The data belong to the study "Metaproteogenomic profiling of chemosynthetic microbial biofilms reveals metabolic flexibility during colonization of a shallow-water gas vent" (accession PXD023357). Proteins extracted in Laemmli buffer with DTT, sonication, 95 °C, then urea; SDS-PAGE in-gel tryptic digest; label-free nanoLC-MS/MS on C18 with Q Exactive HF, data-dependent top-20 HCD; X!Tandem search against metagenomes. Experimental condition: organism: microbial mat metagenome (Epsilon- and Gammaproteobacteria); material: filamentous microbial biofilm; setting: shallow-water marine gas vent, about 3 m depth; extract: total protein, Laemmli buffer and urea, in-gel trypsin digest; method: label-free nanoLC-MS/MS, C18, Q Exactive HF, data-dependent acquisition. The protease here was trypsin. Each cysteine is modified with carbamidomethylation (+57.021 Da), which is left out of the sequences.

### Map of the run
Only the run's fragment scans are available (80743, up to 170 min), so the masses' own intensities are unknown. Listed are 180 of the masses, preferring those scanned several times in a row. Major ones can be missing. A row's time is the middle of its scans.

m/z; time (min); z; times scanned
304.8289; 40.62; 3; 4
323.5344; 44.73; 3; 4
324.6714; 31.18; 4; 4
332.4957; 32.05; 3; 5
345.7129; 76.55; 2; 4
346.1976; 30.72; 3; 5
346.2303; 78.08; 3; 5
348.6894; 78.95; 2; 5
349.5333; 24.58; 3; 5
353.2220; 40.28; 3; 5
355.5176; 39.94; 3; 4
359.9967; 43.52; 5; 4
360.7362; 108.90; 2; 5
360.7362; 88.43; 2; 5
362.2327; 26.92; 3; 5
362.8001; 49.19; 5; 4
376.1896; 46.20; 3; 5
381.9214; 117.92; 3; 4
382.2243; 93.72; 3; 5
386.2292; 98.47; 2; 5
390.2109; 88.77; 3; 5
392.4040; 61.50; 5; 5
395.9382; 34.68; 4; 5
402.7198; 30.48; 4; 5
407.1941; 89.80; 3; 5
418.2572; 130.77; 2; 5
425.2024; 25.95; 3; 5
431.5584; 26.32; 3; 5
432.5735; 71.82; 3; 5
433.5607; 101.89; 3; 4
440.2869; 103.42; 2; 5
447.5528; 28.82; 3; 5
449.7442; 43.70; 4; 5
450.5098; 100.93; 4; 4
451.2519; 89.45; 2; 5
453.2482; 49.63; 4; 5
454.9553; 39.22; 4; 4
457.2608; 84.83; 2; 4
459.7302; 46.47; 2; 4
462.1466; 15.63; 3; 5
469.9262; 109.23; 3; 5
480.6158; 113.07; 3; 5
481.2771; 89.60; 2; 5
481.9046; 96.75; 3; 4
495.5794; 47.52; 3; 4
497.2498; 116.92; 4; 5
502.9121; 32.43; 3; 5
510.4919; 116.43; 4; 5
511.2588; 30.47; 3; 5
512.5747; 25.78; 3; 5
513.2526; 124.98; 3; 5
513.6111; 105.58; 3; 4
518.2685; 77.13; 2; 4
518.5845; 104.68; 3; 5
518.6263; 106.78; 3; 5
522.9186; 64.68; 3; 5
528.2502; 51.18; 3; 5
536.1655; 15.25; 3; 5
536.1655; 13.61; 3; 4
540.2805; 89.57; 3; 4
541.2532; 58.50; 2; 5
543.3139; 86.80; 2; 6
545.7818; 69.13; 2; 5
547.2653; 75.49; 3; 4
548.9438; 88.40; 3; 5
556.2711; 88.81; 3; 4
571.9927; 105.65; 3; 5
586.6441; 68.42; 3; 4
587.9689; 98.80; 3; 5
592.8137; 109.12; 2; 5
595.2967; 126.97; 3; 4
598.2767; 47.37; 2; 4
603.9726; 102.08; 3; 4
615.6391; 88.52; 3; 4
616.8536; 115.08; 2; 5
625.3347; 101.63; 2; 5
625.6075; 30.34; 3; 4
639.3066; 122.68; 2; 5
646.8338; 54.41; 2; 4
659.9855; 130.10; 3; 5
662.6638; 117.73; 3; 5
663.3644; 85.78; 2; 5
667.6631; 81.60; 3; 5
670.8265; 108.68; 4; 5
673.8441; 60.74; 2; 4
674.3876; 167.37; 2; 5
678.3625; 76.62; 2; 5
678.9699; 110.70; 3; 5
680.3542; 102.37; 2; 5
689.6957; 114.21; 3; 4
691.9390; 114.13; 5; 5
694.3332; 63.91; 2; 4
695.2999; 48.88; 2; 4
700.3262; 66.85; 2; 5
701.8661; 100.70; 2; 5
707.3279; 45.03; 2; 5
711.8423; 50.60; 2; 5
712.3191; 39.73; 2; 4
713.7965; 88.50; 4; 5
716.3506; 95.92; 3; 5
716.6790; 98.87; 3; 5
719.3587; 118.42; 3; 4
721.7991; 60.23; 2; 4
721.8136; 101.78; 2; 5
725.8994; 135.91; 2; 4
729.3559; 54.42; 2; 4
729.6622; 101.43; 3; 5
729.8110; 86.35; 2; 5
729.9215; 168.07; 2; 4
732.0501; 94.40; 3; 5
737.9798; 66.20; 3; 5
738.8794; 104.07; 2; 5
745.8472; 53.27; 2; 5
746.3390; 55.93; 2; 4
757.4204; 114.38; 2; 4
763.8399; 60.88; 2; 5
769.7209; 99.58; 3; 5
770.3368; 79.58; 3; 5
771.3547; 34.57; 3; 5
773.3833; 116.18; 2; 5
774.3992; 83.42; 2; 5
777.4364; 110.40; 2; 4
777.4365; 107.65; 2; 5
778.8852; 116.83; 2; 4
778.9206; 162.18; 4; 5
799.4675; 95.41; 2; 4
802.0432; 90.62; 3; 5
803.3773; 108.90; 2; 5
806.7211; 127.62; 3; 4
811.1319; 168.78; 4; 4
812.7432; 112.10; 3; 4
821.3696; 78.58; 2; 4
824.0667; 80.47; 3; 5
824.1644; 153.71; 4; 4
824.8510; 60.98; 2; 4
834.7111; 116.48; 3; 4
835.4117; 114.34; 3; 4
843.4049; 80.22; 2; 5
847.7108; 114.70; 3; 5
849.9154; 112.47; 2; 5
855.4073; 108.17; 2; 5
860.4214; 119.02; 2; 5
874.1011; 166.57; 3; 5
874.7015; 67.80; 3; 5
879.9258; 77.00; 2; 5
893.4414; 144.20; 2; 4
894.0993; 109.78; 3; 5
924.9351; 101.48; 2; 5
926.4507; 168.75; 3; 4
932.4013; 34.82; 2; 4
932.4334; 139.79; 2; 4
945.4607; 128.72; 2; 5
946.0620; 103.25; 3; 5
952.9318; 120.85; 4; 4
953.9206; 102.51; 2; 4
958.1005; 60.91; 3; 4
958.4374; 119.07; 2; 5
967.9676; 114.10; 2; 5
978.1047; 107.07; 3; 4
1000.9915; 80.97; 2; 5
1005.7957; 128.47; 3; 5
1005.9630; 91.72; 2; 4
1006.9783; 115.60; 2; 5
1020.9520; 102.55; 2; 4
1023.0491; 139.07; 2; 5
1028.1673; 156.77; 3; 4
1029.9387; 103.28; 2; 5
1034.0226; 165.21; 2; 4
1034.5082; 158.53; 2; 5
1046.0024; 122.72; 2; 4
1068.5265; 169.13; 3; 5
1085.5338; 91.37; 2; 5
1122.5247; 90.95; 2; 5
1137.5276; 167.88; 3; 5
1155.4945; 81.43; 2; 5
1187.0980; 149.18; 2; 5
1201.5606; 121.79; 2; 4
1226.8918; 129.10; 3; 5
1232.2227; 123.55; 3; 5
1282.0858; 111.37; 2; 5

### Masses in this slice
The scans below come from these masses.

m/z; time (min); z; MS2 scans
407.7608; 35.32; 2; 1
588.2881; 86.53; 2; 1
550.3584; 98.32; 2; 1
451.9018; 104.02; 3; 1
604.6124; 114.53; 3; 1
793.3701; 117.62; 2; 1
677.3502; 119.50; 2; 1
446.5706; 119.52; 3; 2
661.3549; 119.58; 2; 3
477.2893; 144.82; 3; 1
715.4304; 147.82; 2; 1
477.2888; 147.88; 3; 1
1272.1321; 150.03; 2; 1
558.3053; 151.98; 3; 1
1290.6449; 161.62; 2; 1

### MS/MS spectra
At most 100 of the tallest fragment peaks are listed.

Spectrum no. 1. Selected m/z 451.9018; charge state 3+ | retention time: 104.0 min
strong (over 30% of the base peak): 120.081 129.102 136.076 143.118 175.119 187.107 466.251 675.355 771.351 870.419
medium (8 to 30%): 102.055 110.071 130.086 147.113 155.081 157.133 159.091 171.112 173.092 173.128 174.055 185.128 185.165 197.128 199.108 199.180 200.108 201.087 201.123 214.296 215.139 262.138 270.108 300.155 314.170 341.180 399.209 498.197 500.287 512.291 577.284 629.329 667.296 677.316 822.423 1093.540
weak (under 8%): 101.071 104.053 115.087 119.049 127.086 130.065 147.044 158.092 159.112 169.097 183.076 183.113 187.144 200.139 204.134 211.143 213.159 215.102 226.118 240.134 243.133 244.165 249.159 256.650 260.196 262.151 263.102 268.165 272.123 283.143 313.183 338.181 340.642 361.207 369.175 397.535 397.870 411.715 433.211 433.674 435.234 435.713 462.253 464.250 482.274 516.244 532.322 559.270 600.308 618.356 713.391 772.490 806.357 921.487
Call: GLEAIVSW(+31.99)PGHR (probable, 90%)
Explained peaks: 102.06 -> imm. E, 110.07 -> imm. H, 143.12 -> a2, 158.09 -> y1-NH3, 159.09 -> imm. W, 171.11 -> b2, 175.12 -> y1, 300.16 -> b3, 314.17 -> internal-LEA, 435.71 -> y7++, 466.25 -> y4, 667.30 -> y5-NH3, 771.35 -> y6, 870.42 -> y7

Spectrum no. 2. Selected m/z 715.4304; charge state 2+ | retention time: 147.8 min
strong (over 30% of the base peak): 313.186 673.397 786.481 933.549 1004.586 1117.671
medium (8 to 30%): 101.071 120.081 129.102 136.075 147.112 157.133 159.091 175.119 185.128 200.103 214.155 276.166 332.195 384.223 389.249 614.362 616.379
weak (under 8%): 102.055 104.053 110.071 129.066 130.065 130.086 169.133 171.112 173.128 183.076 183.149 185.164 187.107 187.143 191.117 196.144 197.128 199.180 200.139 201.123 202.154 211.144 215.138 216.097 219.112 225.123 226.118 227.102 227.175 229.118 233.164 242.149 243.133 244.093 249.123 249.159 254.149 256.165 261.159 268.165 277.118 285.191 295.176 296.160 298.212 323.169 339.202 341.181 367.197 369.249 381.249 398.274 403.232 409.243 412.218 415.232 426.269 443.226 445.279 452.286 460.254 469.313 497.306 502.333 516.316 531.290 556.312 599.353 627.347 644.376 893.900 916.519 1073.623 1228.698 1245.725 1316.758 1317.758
Call: IAQLAFLGQIVTR (confident, 98%)
Explained peaks: 101.07 -> imm. Q, 120.08 -> imm. F, 157.13 -> a2, 171.11 -> internal-LG, 173.13 -> internal-VT-CO, 175.12 -> y1, 185.13 -> b2, 191.12 -> internal-AF-CO, 200.10 -> internal-AQ, 201.12 -> internal-VT, 214.16 -> internal-QL-CO, 219.11 -> internal-AF, 233.16 -> internal-FL-CO, 242.15 -> internal-QL, 261.16 -> internal-FL, 276.17 -> y2, 285.19 -> a3, 295.18 -> b3-H2O, 296.16 -> b3-NH3, 313.19 -> b3, 332.20 -> internal-LAF, 384.22 -> internal-AQLA, 398.27 -> a4, 409.24 -> b4-NH3, 426.27 -> b4, 445.28 -> internal-LAFL, 460.25 -> internal-QLAF, 469.31 -> a5, 497.31 -> b5, 599.35 -> y5-NH3, 614.36 -> y11-H2O++, 616.38 -> y5, 627.35 -> b6-NH3, 644.38 -> b6, 673.40 -> y6, 786.48 -> y7, 916.52 -> y8-NH3, 933.55 -> y8, 1004.59 -> y9, 1117.67 -> y10, 1228.70 -> y11-NH3, 1245.73 -> y11, 1316.76 -> y12, 1317.76 -> y12 isotope

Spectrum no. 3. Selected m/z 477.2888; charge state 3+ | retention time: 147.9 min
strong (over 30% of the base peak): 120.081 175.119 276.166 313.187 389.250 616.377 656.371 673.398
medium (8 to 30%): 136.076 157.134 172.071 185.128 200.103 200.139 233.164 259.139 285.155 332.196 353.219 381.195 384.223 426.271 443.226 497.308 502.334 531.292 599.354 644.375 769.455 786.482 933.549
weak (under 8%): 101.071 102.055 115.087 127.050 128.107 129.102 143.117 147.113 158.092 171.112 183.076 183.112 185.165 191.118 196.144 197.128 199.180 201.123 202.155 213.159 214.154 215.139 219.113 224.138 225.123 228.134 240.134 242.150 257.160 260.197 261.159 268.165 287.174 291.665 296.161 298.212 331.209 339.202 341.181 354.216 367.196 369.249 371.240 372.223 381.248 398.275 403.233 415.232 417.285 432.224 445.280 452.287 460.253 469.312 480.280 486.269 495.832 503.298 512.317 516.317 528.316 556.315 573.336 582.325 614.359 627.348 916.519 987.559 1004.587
The same neutral mass as scan 2, in a different charge state and at about the same time. Shared peaks include that scan's b6, y1, y2, y5, y6, y7, y8 and y9.
Call: IAQLAFLGQIVTR (possible, 60%) or IAQLAFLGQVITR (unlikely, 35%)
Explained peaks for the leading candidate: 101.07 -> imm. Q, 120.08 -> imm. F, 143.12 -> internal-LG-CO, 157.13 -> a2, 158.09 -> y1-NH3, 171.11 -> internal-LG, 175.12 -> y1, 183.11 -> internal-VT-H2O, 185.13 -> b2, 185.17 -> internal-IV-CO, 191.12 -> internal-AF-CO, 200.10 -> internal-AQ, 201.12 -> internal-VT, 213.16 -> internal-IV, 214.15 -> internal-QL-CO, 219.11 -> internal-AF, 233.16 -> internal-FL-CO, 242.15 -> internal-QL, 259.14 -> y2-NH3, 261.16 -> internal-FL, 276.17 -> y2, 296.16 -> b3-NH3, 313.19 -> b3, 332.20 -> internal-LAF, 384.22 -> internal-AQLA, 398.28 -> a4, 426.27 -> b4, 445.28 -> internal-LAFL, 460.25 -> internal-QLAF, 469.31 -> a5, 480.28 -> b5-NH3, 497.31 -> b5, 599.35 -> y5-NH3, 614.36 -> y11-H2O++, 616.38 -> y5, 627.35 -> b6-NH3, 644.38 -> b6, 656.37 -> y6-NH3, 673.40 -> y6, 769.46 -> y7-NH3, 786.48 -> y7, 916.52 -> y8-NH3, 933.55 -> y8, 987.56 -> y9-NH3, 1004.59 -> y9

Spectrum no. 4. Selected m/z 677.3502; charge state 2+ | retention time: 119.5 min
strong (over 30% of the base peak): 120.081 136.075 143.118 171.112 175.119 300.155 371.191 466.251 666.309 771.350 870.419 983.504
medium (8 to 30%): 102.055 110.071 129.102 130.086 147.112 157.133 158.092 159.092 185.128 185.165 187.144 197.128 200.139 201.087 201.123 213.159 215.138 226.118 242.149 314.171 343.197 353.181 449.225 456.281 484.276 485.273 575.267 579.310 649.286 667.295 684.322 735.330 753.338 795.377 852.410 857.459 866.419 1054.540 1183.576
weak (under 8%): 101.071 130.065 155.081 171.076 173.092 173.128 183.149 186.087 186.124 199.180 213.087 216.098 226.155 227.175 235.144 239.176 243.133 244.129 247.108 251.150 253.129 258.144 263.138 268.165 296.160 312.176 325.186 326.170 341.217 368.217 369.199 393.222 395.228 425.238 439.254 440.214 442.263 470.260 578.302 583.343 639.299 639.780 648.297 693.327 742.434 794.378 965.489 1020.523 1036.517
The same neutral mass as scan 1, in a different charge state, but 15 min later. The peaks in common include that scan's b2, b3, y1, y4, y6 and y7.
Call: GLEAIVSW(+31.99)PGHR (probable, 90%)
Explained peaks: 102.06 -> imm. E, 110.07 -> imm. H, 143.12 -> a2, 155.08 -> internal-PG, 157.13 -> internal-AI-CO, 158.09 -> y1-NH3, 159.09 -> imm. W, 171.11 -> b2, 173.09 -> internal-EA-CO, 175.12 -> y1, 185.13 -> internal-AI, 185.17 -> internal-IV-CO, 201.09 -> internal-EA, 213.16 -> internal-IV, 215.14 -> internal-LE-CO, 243.13 -> internal-LE, 296.16 -> internal-LEA-H2O, 300.16 -> b3, 312.18 -> y2, 314.17 -> internal-LEA, 343.20 -> a4, 353.18 -> b4-H2O, 369.20 -> y3, 371.19 -> b4, 449.23 -> y4-NH3, 456.28 -> a5, 466.25 -> y4, 484.28 -> b5, 583.34 -> b6, 667.30 -> y5-NH3, 684.32 -> y5, 753.34 -> y6-H2O, 771.35 -> y6, 852.41 -> y7-H2O, 870.42 -> y7, 965.49 -> y8-H2O, 983.50 -> y8, 1054.54 -> y9, 1183.58 -> y10

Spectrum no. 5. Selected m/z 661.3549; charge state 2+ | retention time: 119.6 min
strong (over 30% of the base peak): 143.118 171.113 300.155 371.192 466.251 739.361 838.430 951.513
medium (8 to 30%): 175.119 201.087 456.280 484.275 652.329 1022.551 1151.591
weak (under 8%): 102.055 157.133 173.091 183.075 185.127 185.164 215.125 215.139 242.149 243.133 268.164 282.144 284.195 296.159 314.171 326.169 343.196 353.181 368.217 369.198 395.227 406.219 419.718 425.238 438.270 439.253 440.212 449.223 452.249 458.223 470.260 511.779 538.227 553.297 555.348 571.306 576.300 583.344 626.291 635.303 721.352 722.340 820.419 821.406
Against scan 1, this peptide measures about 31.99 Da lighter. Shared peaks include that scan's b2, b3, y1 and y4. Shifted by that mass, divided by the ion's charge: scan 1's y6 to 739.36, y7 to 838.43, y7++ to 419.72.
Call: GLEAIVSWPGHR (confident, 99%)
Explained peaks: 102.06 -> imm. E, 143.12 -> a2, 157.13 -> internal-AI-CO, 171.11 -> b2, 173.09 -> internal-EA-CO, 175.12 -> y1, 183.08 -> internal-EA-H2O, 185.13 -> internal-AI, 201.09 -> internal-EA, 215.14 -> internal-LE-CO, 243.13 -> internal-LE, 282.14 -> b3-H2O, 284.20 -> internal-AIV, 296.16 -> internal-LEA-H2O, 300.16 -> b3, 314.17 -> internal-LEA, 343.20 -> a4, 353.18 -> b4-H2O, 369.20 -> y3, 371.19 -> b4, 419.72 -> y7++, 449.22 -> y4-NH3, 456.28 -> a5, 466.25 -> y4, 484.28 -> b5, 511.78 -> y9++, 555.35 -> a6, 576.30 -> y10++, 583.34 -> b6, 635.30 -> y5-NH3, 652.33 -> y5, 721.35 -> y6-H2O, 722.34 -> y6-NH3, 739.36 -> y6, 820.42 -> y7-H2O, 821.41 -> y7-NH3, 838.43 -> y7, 951.51 -> y8, 1022.55 -> y9, 1151.59 -> y10

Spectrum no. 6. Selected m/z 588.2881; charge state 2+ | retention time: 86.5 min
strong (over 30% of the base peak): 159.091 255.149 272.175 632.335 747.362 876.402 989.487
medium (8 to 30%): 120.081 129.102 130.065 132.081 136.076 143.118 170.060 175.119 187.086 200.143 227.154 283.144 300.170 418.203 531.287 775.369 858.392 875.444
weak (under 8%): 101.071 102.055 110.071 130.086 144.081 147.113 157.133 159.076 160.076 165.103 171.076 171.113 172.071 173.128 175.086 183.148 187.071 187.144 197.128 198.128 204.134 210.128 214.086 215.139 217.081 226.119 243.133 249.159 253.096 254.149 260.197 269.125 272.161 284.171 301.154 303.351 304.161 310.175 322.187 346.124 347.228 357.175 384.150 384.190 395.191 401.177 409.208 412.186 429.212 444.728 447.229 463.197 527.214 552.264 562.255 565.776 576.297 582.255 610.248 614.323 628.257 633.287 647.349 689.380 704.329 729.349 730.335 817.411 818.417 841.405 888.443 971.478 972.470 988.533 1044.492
Call: WLEDTLNER (confident, 99%)
Explained peaks: 102.06 -> imm. E, 159.09 -> imm. W, 175.12 -> y1, 187.14 -> internal-TL-CO, 197.13 -> internal-TL-H2O, 215.14 -> internal-TL, 217.08 -> internal-DT, 243.13 -> internal-LE, 272.18 -> a2, 300.17 -> b2, 304.16 -> y2, 346.12 -> internal-EDT, 357.18 -> internal-LNE, 401.18 -> y3-NH3, 418.20 -> y3, 429.21 -> b3, 531.29 -> y4, 614.32 -> y5-H2O, 632.34 -> y5, 729.35 -> y6-H2O, 730.34 -> y6-NH3, 747.36 -> y6, 858.39 -> y7-H2O, 876.40 -> y7, 971.48 -> y8-H2O, 972.47 -> y8-NH3, 989.49 -> y8

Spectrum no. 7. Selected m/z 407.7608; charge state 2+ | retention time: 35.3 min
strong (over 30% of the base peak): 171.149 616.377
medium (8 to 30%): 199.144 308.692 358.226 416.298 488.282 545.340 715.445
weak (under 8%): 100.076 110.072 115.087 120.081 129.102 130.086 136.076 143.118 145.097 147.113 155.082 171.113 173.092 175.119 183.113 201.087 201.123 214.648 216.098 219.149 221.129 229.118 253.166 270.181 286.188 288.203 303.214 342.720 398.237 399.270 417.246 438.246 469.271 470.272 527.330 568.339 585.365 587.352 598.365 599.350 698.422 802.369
Call: VVAEKIR (possible, 45%) or VVAEKLR (possible, 45%)
Explained peaks for the leading candidate: 143.12 -> internal-VA-CO, 171.11 -> internal-VA, 171.15 -> a2, 173.09 -> internal-AE-CO, 175.12 -> y1, 199.14 -> b2, 201.09 -> internal-AE, 270.18 -> b3, 288.20 -> y2, 308.69 -> y5++, 358.23 -> y6++, 399.27 -> y3-NH3, 416.30 -> y3, 527.33 -> y4-H2O, 545.34 -> y4, 598.37 -> y5-H2O, 599.35 -> y5-NH3, 616.38 -> y5, 698.42 -> y6-NH3, 715.45 -> y6

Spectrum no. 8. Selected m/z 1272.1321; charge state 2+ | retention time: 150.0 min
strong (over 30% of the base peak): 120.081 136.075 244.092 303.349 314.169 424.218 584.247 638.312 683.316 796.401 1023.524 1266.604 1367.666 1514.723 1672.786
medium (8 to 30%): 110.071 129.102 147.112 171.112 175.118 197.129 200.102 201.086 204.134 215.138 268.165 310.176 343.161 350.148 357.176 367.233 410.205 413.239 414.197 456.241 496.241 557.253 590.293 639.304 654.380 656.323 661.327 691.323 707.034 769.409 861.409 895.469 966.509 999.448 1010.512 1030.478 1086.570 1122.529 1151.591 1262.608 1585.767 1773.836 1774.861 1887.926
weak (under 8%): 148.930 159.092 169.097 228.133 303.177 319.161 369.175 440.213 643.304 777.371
Call: ESIVNELTTAFADQGAVIVCNYK picked at isotope +1 (probable, 95%)
Explained peaks: 120.08 -> imm. F, 129.10 -> y1-H2O, 136.08 -> imm. Y, 147.11 -> y1, 228.13 -> internal-GAV, 310.18 -> y2, 343.16 -> internal-VNE, 357.18 -> internal-NEL, 424.22 -> y3, 456.24 -> internal-IVNE, 584.25 -> y4, 683.32 -> y5, 796.40 -> y6, 895.47 -> y7, 966.51 -> y8, 1023.52 -> y9, 1151.59 -> y10, 1262.61 -> precursor-H2O++, 1266.60 -> y11

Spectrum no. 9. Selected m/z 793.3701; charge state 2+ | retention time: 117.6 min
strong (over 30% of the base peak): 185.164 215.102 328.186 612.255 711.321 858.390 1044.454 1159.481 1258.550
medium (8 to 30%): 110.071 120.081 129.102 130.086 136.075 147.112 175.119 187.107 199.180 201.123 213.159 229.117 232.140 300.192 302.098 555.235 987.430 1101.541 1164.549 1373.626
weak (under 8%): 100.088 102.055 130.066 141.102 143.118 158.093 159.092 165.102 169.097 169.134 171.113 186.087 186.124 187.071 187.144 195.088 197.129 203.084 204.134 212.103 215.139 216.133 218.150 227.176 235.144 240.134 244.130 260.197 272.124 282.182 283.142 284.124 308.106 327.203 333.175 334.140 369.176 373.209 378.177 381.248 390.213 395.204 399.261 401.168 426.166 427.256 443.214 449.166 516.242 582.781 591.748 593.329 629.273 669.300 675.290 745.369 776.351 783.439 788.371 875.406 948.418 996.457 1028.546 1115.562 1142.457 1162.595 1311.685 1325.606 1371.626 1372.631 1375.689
Call: VDIVDGEFVGCYGR (confident, 99%)
Explained peaks: 102.06 -> imm. E, 120.08 -> imm. F, 136.08 -> imm. Y, 158.09 -> y1-NH3, 175.12 -> y1, 185.16 -> internal-IV-CO, 187.07 -> internal-GE, 187.11 -> a2, 201.12 -> internal-DI-CO, 213.16 -> internal-IV, 215.10 -> b2, 229.12 -> internal-DI, 232.14 -> y2, 272.12 -> internal-VDG, 300.19 -> a3, 302.10 -> internal-DGE, 328.19 -> b3, 334.14 -> internal-GEF, 378.18 -> y3-NH3, 395.20 -> y3, 399.26 -> a4, 401.17 -> internal-VDGE, 427.26 -> b4, 443.21 -> internal-DIVD, 449.17 -> internal-DGEF, 555.24 -> y4, 612.26 -> y5, 711.32 -> y6, 858.39 -> y7, 875.41 -> b8, 987.43 -> y8, 1044.45 -> y9, 1142.46 -> y10-NH3, 1159.48 -> y10, 1258.55 -> y11, 1371.63 -> y12, 1372.63 -> y12 isotope

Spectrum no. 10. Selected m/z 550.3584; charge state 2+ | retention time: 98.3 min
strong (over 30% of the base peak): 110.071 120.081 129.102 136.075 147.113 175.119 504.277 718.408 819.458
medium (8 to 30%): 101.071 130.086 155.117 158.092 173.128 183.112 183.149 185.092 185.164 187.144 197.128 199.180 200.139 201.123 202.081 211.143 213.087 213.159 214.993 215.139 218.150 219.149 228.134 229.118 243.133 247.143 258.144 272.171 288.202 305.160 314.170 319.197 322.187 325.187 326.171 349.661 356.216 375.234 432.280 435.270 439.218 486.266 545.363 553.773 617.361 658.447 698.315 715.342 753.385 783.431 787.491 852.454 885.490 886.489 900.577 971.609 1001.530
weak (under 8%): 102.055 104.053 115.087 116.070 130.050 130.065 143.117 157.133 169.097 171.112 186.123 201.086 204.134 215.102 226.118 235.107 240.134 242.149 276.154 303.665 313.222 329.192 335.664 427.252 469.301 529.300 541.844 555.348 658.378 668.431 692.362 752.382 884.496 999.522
Call: KALELLATIK (probable, 90%)
Explained peaks: 102.06 -> imm. E, 129.10 -> y1-H2O, 130.09 -> y1-NH3, 147.11 -> y1, 183.11 -> b2-NH3, 200.14 -> b2, 313.22 -> b3, 432.28 -> y4, 541.84 -> precursor-NH3++, 545.36 -> y5, 555.35 -> b5, 658.45 -> y6, 668.43 -> b6, 787.49 -> y7, 900.58 -> y8, 971.61 -> y9

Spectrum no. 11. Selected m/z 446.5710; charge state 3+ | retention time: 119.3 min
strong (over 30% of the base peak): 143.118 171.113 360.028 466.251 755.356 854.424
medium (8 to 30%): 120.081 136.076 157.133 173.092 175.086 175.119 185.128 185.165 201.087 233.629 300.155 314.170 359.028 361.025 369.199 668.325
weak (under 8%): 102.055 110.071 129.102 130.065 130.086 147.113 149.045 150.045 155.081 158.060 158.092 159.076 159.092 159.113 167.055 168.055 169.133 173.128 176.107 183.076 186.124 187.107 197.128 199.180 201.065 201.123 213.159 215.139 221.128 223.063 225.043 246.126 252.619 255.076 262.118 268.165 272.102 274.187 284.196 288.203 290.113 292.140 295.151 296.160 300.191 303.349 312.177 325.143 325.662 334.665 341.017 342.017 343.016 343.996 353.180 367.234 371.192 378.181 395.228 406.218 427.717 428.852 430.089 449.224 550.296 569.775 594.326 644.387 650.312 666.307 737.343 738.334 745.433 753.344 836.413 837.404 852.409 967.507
Compared with scan 5, this peptide measures about 16.00 Da heavier. Recurring here: scan 5's b2, b3, b4, y1, y3 and y4. Moved by the same mass, divided by the ion's charge: scan 5's y5 to 668.33, y6 to 755.36, y7 to 854.42, y7++ to 427.72, y8 to 967.51.
Call: GLEAIVSW(+15.99)PGHR (probable, 90%)
Explained peaks: 102.06 -> imm. E, 110.07 -> imm. H, 143.12 -> a2, 155.08 -> internal-PG, 157.13 -> internal-AI-CO, 158.09 -> y1-NH3, 159.09 -> imm. W, 159.11 -> internal-VS-CO, 171.11 -> b2, 173.09 -> internal-EA-CO, 175.12 -> y1, 183.08 -> internal-EA-H2O, 185.13 -> internal-AI, 185.17 -> internal-IV-CO, 187.11 -> internal-VS, 201.09 -> internal-EA, 213.16 -> internal-IV, 233.63 -> y4++, 262.12 -> internal-SW(+15.99)-CO, 272.10 -> internal-SW(+15.99)-H2O, 284.20 -> internal-AIV, 290.11 -> internal-SW(+15.99), 292.14 -> internal-PGH, 295.15 -> y2-NH3, 296.16 -> internal-LEA-H2O, 300.16 -> b3, 300.19 -> internal-IVS, 312.18 -> y2, 314.17 -> internal-LEA, 334.67 -> y5++, 353.18 -> b4-H2O, 369.20 -> y3, 371.19 -> b4, 378.18 -> y6++, 427.72 -> y7++, 449.22 -> y4-NH3, 466.25 -> y4, 668.33 -> y5, 737.34 -> y6-H2O, 738.33 -> y6-NH3, 755.36 -> y6, 836.41 -> y7-H2O, 837.40 -> y7-NH3, 854.42 -> y7, 967.51 -> y8

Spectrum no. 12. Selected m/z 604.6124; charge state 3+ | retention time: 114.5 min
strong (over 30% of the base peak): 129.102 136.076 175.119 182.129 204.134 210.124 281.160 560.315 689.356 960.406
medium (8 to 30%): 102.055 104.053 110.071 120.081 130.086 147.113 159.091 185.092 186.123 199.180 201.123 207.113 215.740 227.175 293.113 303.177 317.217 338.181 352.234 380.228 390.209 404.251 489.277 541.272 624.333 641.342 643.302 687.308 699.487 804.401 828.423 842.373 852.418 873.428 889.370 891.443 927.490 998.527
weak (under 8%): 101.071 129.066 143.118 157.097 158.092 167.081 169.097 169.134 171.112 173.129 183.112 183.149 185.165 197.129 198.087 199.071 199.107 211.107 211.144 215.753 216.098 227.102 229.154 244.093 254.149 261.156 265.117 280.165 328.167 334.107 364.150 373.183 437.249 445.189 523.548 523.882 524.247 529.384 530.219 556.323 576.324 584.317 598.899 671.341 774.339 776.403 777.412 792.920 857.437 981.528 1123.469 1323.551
Call: EREDLMDAYEAVSGAR (confident, 99%)
Explained peaks: 102.06 -> a1, 104.05 -> imm. M, 136.08 -> imm. Y, 158.09 -> y1-NH3, 175.12 -> y1, 198.09 -> internal-SGA-H2O, 216.10 -> internal-SGA, 303.18 -> y3, 364.15 -> internal-AYE, 373.18 -> y4-NH3, 390.21 -> y4, 445.19 -> b7++, 489.28 -> y5, 530.22 -> b4, 560.32 -> y6, 643.30 -> b5, 671.34 -> y7-H2O, 689.36 -> y7, 774.34 -> b6, 852.42 -> y8, 889.37 -> b7, 960.41 -> b8, 1123.47 -> b9, 1323.55 -> b11

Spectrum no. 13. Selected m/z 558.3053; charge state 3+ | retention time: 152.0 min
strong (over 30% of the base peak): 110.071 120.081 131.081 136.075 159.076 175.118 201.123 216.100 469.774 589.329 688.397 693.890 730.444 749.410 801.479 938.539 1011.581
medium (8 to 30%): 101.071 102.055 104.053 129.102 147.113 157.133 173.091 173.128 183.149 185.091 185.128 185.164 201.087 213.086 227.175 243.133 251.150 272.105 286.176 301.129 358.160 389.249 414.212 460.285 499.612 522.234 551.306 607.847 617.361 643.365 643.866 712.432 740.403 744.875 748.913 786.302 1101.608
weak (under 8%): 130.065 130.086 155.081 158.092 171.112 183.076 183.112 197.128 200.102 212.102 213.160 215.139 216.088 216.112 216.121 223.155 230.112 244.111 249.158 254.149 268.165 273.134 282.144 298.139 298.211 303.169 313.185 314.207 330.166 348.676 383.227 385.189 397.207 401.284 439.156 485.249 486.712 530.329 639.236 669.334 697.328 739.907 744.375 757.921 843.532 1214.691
Call: not identified

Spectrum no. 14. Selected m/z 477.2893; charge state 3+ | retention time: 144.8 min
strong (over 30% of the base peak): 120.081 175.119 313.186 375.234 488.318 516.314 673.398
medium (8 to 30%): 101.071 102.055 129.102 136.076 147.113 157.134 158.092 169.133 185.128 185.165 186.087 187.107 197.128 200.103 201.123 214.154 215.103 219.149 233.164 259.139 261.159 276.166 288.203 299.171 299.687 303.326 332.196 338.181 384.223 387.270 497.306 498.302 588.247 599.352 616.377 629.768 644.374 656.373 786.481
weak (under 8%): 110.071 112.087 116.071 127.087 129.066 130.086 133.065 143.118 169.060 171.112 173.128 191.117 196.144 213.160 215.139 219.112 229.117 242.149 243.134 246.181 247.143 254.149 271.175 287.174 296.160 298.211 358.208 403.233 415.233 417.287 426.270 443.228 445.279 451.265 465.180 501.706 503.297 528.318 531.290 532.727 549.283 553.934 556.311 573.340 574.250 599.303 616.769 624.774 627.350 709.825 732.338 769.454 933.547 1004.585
The same neutral mass as scan 2, in a different charge state, but 3 min earlier. Recurring here: that scan's b6, y1, y2, y5, y6, y7, y8 and y9.
Call: IAQLAFLGQIVTR (confident, 99%)
Explained peaks: 101.07 -> imm. Q, 112.09 -> imm. R-NH3, 120.08 -> imm. F, 143.12 -> internal-LG-CO, 157.13 -> a2, 158.09 -> y1-NH3, 171.11 -> internal-LG, 173.13 -> internal-VT-CO, 175.12 -> y1, 185.13 -> b2, 185.17 -> internal-IV-CO, 186.09 -> internal-GQ, 191.12 -> internal-AF-CO, 200.10 -> internal-AQ, 201.12 -> internal-VT, 213.16 -> internal-IV, 214.15 -> internal-QL-CO, 219.11 -> internal-AF, 233.16 -> internal-FL-CO, 242.15 -> internal-QL, 259.14 -> y2-NH3, 261.16 -> internal-FL, 276.17 -> y2, 296.16 -> b3-NH3, 299.17 -> internal-LGQ, 299.69 -> y5-H2O++, 313.19 -> b3, 332.20 -> internal-LAF, 358.21 -> y3-NH3, 375.23 -> y3, 384.22 -> internal-AQLA, 426.27 -> b4, 445.28 -> internal-LAFL, 488.32 -> y4, 497.31 -> b5, 599.35 -> y5-NH3, 616.38 -> y5, 627.35 -> b6-NH3, 644.37 -> b6, 656.37 -> y6-NH3, 673.40 -> y6, 769.45 -> y7-NH3, 786.48 -> y7, 933.55 -> y8, 1004.59 -> y9

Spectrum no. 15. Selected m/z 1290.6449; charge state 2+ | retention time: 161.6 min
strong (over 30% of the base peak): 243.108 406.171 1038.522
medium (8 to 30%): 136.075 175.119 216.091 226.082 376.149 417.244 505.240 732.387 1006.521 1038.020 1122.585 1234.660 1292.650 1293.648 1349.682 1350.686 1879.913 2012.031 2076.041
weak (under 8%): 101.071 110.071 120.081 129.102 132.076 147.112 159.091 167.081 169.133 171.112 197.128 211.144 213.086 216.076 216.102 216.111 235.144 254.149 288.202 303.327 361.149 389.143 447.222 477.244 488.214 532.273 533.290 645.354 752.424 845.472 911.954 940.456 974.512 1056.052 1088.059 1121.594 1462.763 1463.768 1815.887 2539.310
Call: N(+0.98)KYVPVGPM(+15.99)DIDLFELSLDEIR (probable, 90%)
Explained peaks: 120.08 -> imm. F, 136.08 -> imm. Y, 175.12 -> y1, 288.20 -> y2, 417.24 -> y3, 532.27 -> y4, 645.35 -> y5, 732.39 -> y6, 845.47 -> y7, 974.51 -> y8, 1038.02 -> y18++, 1121.59 -> y9, 1234.66 -> y10, 1349.68 -> y11, 1350.69 -> y11 isotope, 1462.76 -> y12, 1463.77 -> y12 isotope

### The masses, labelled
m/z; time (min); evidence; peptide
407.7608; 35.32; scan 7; VVAEKIR (I or L uncertain)
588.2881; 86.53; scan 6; WLEDTLNER
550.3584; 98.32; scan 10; KALELLATIK
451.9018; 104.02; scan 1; GLEAIVSW(+31.99)PGHR
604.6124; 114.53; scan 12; EREDLMDAYEAVSGAR
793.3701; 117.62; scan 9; VDIVDGEFVGCYGR
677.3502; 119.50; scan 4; GLEAIVSW(+31.99)PGHR
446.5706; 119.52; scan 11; GLEAIVSW(+15.99)PGHR
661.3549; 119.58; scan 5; GLEAIVSWPGHR
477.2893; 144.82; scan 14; IAQLAFLGQIVTR
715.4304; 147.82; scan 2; IAQLAFLGQIVTR
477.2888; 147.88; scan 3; IAQLAFLGQIVTR (uncertain)
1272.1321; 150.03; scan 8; ESIVNELTTAFADQGAVIVCNYK picked at isotope +1
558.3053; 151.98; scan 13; no label
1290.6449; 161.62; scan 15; N(+0.98)KYVPVGPM(+15.99)DIDLFELSLDEIR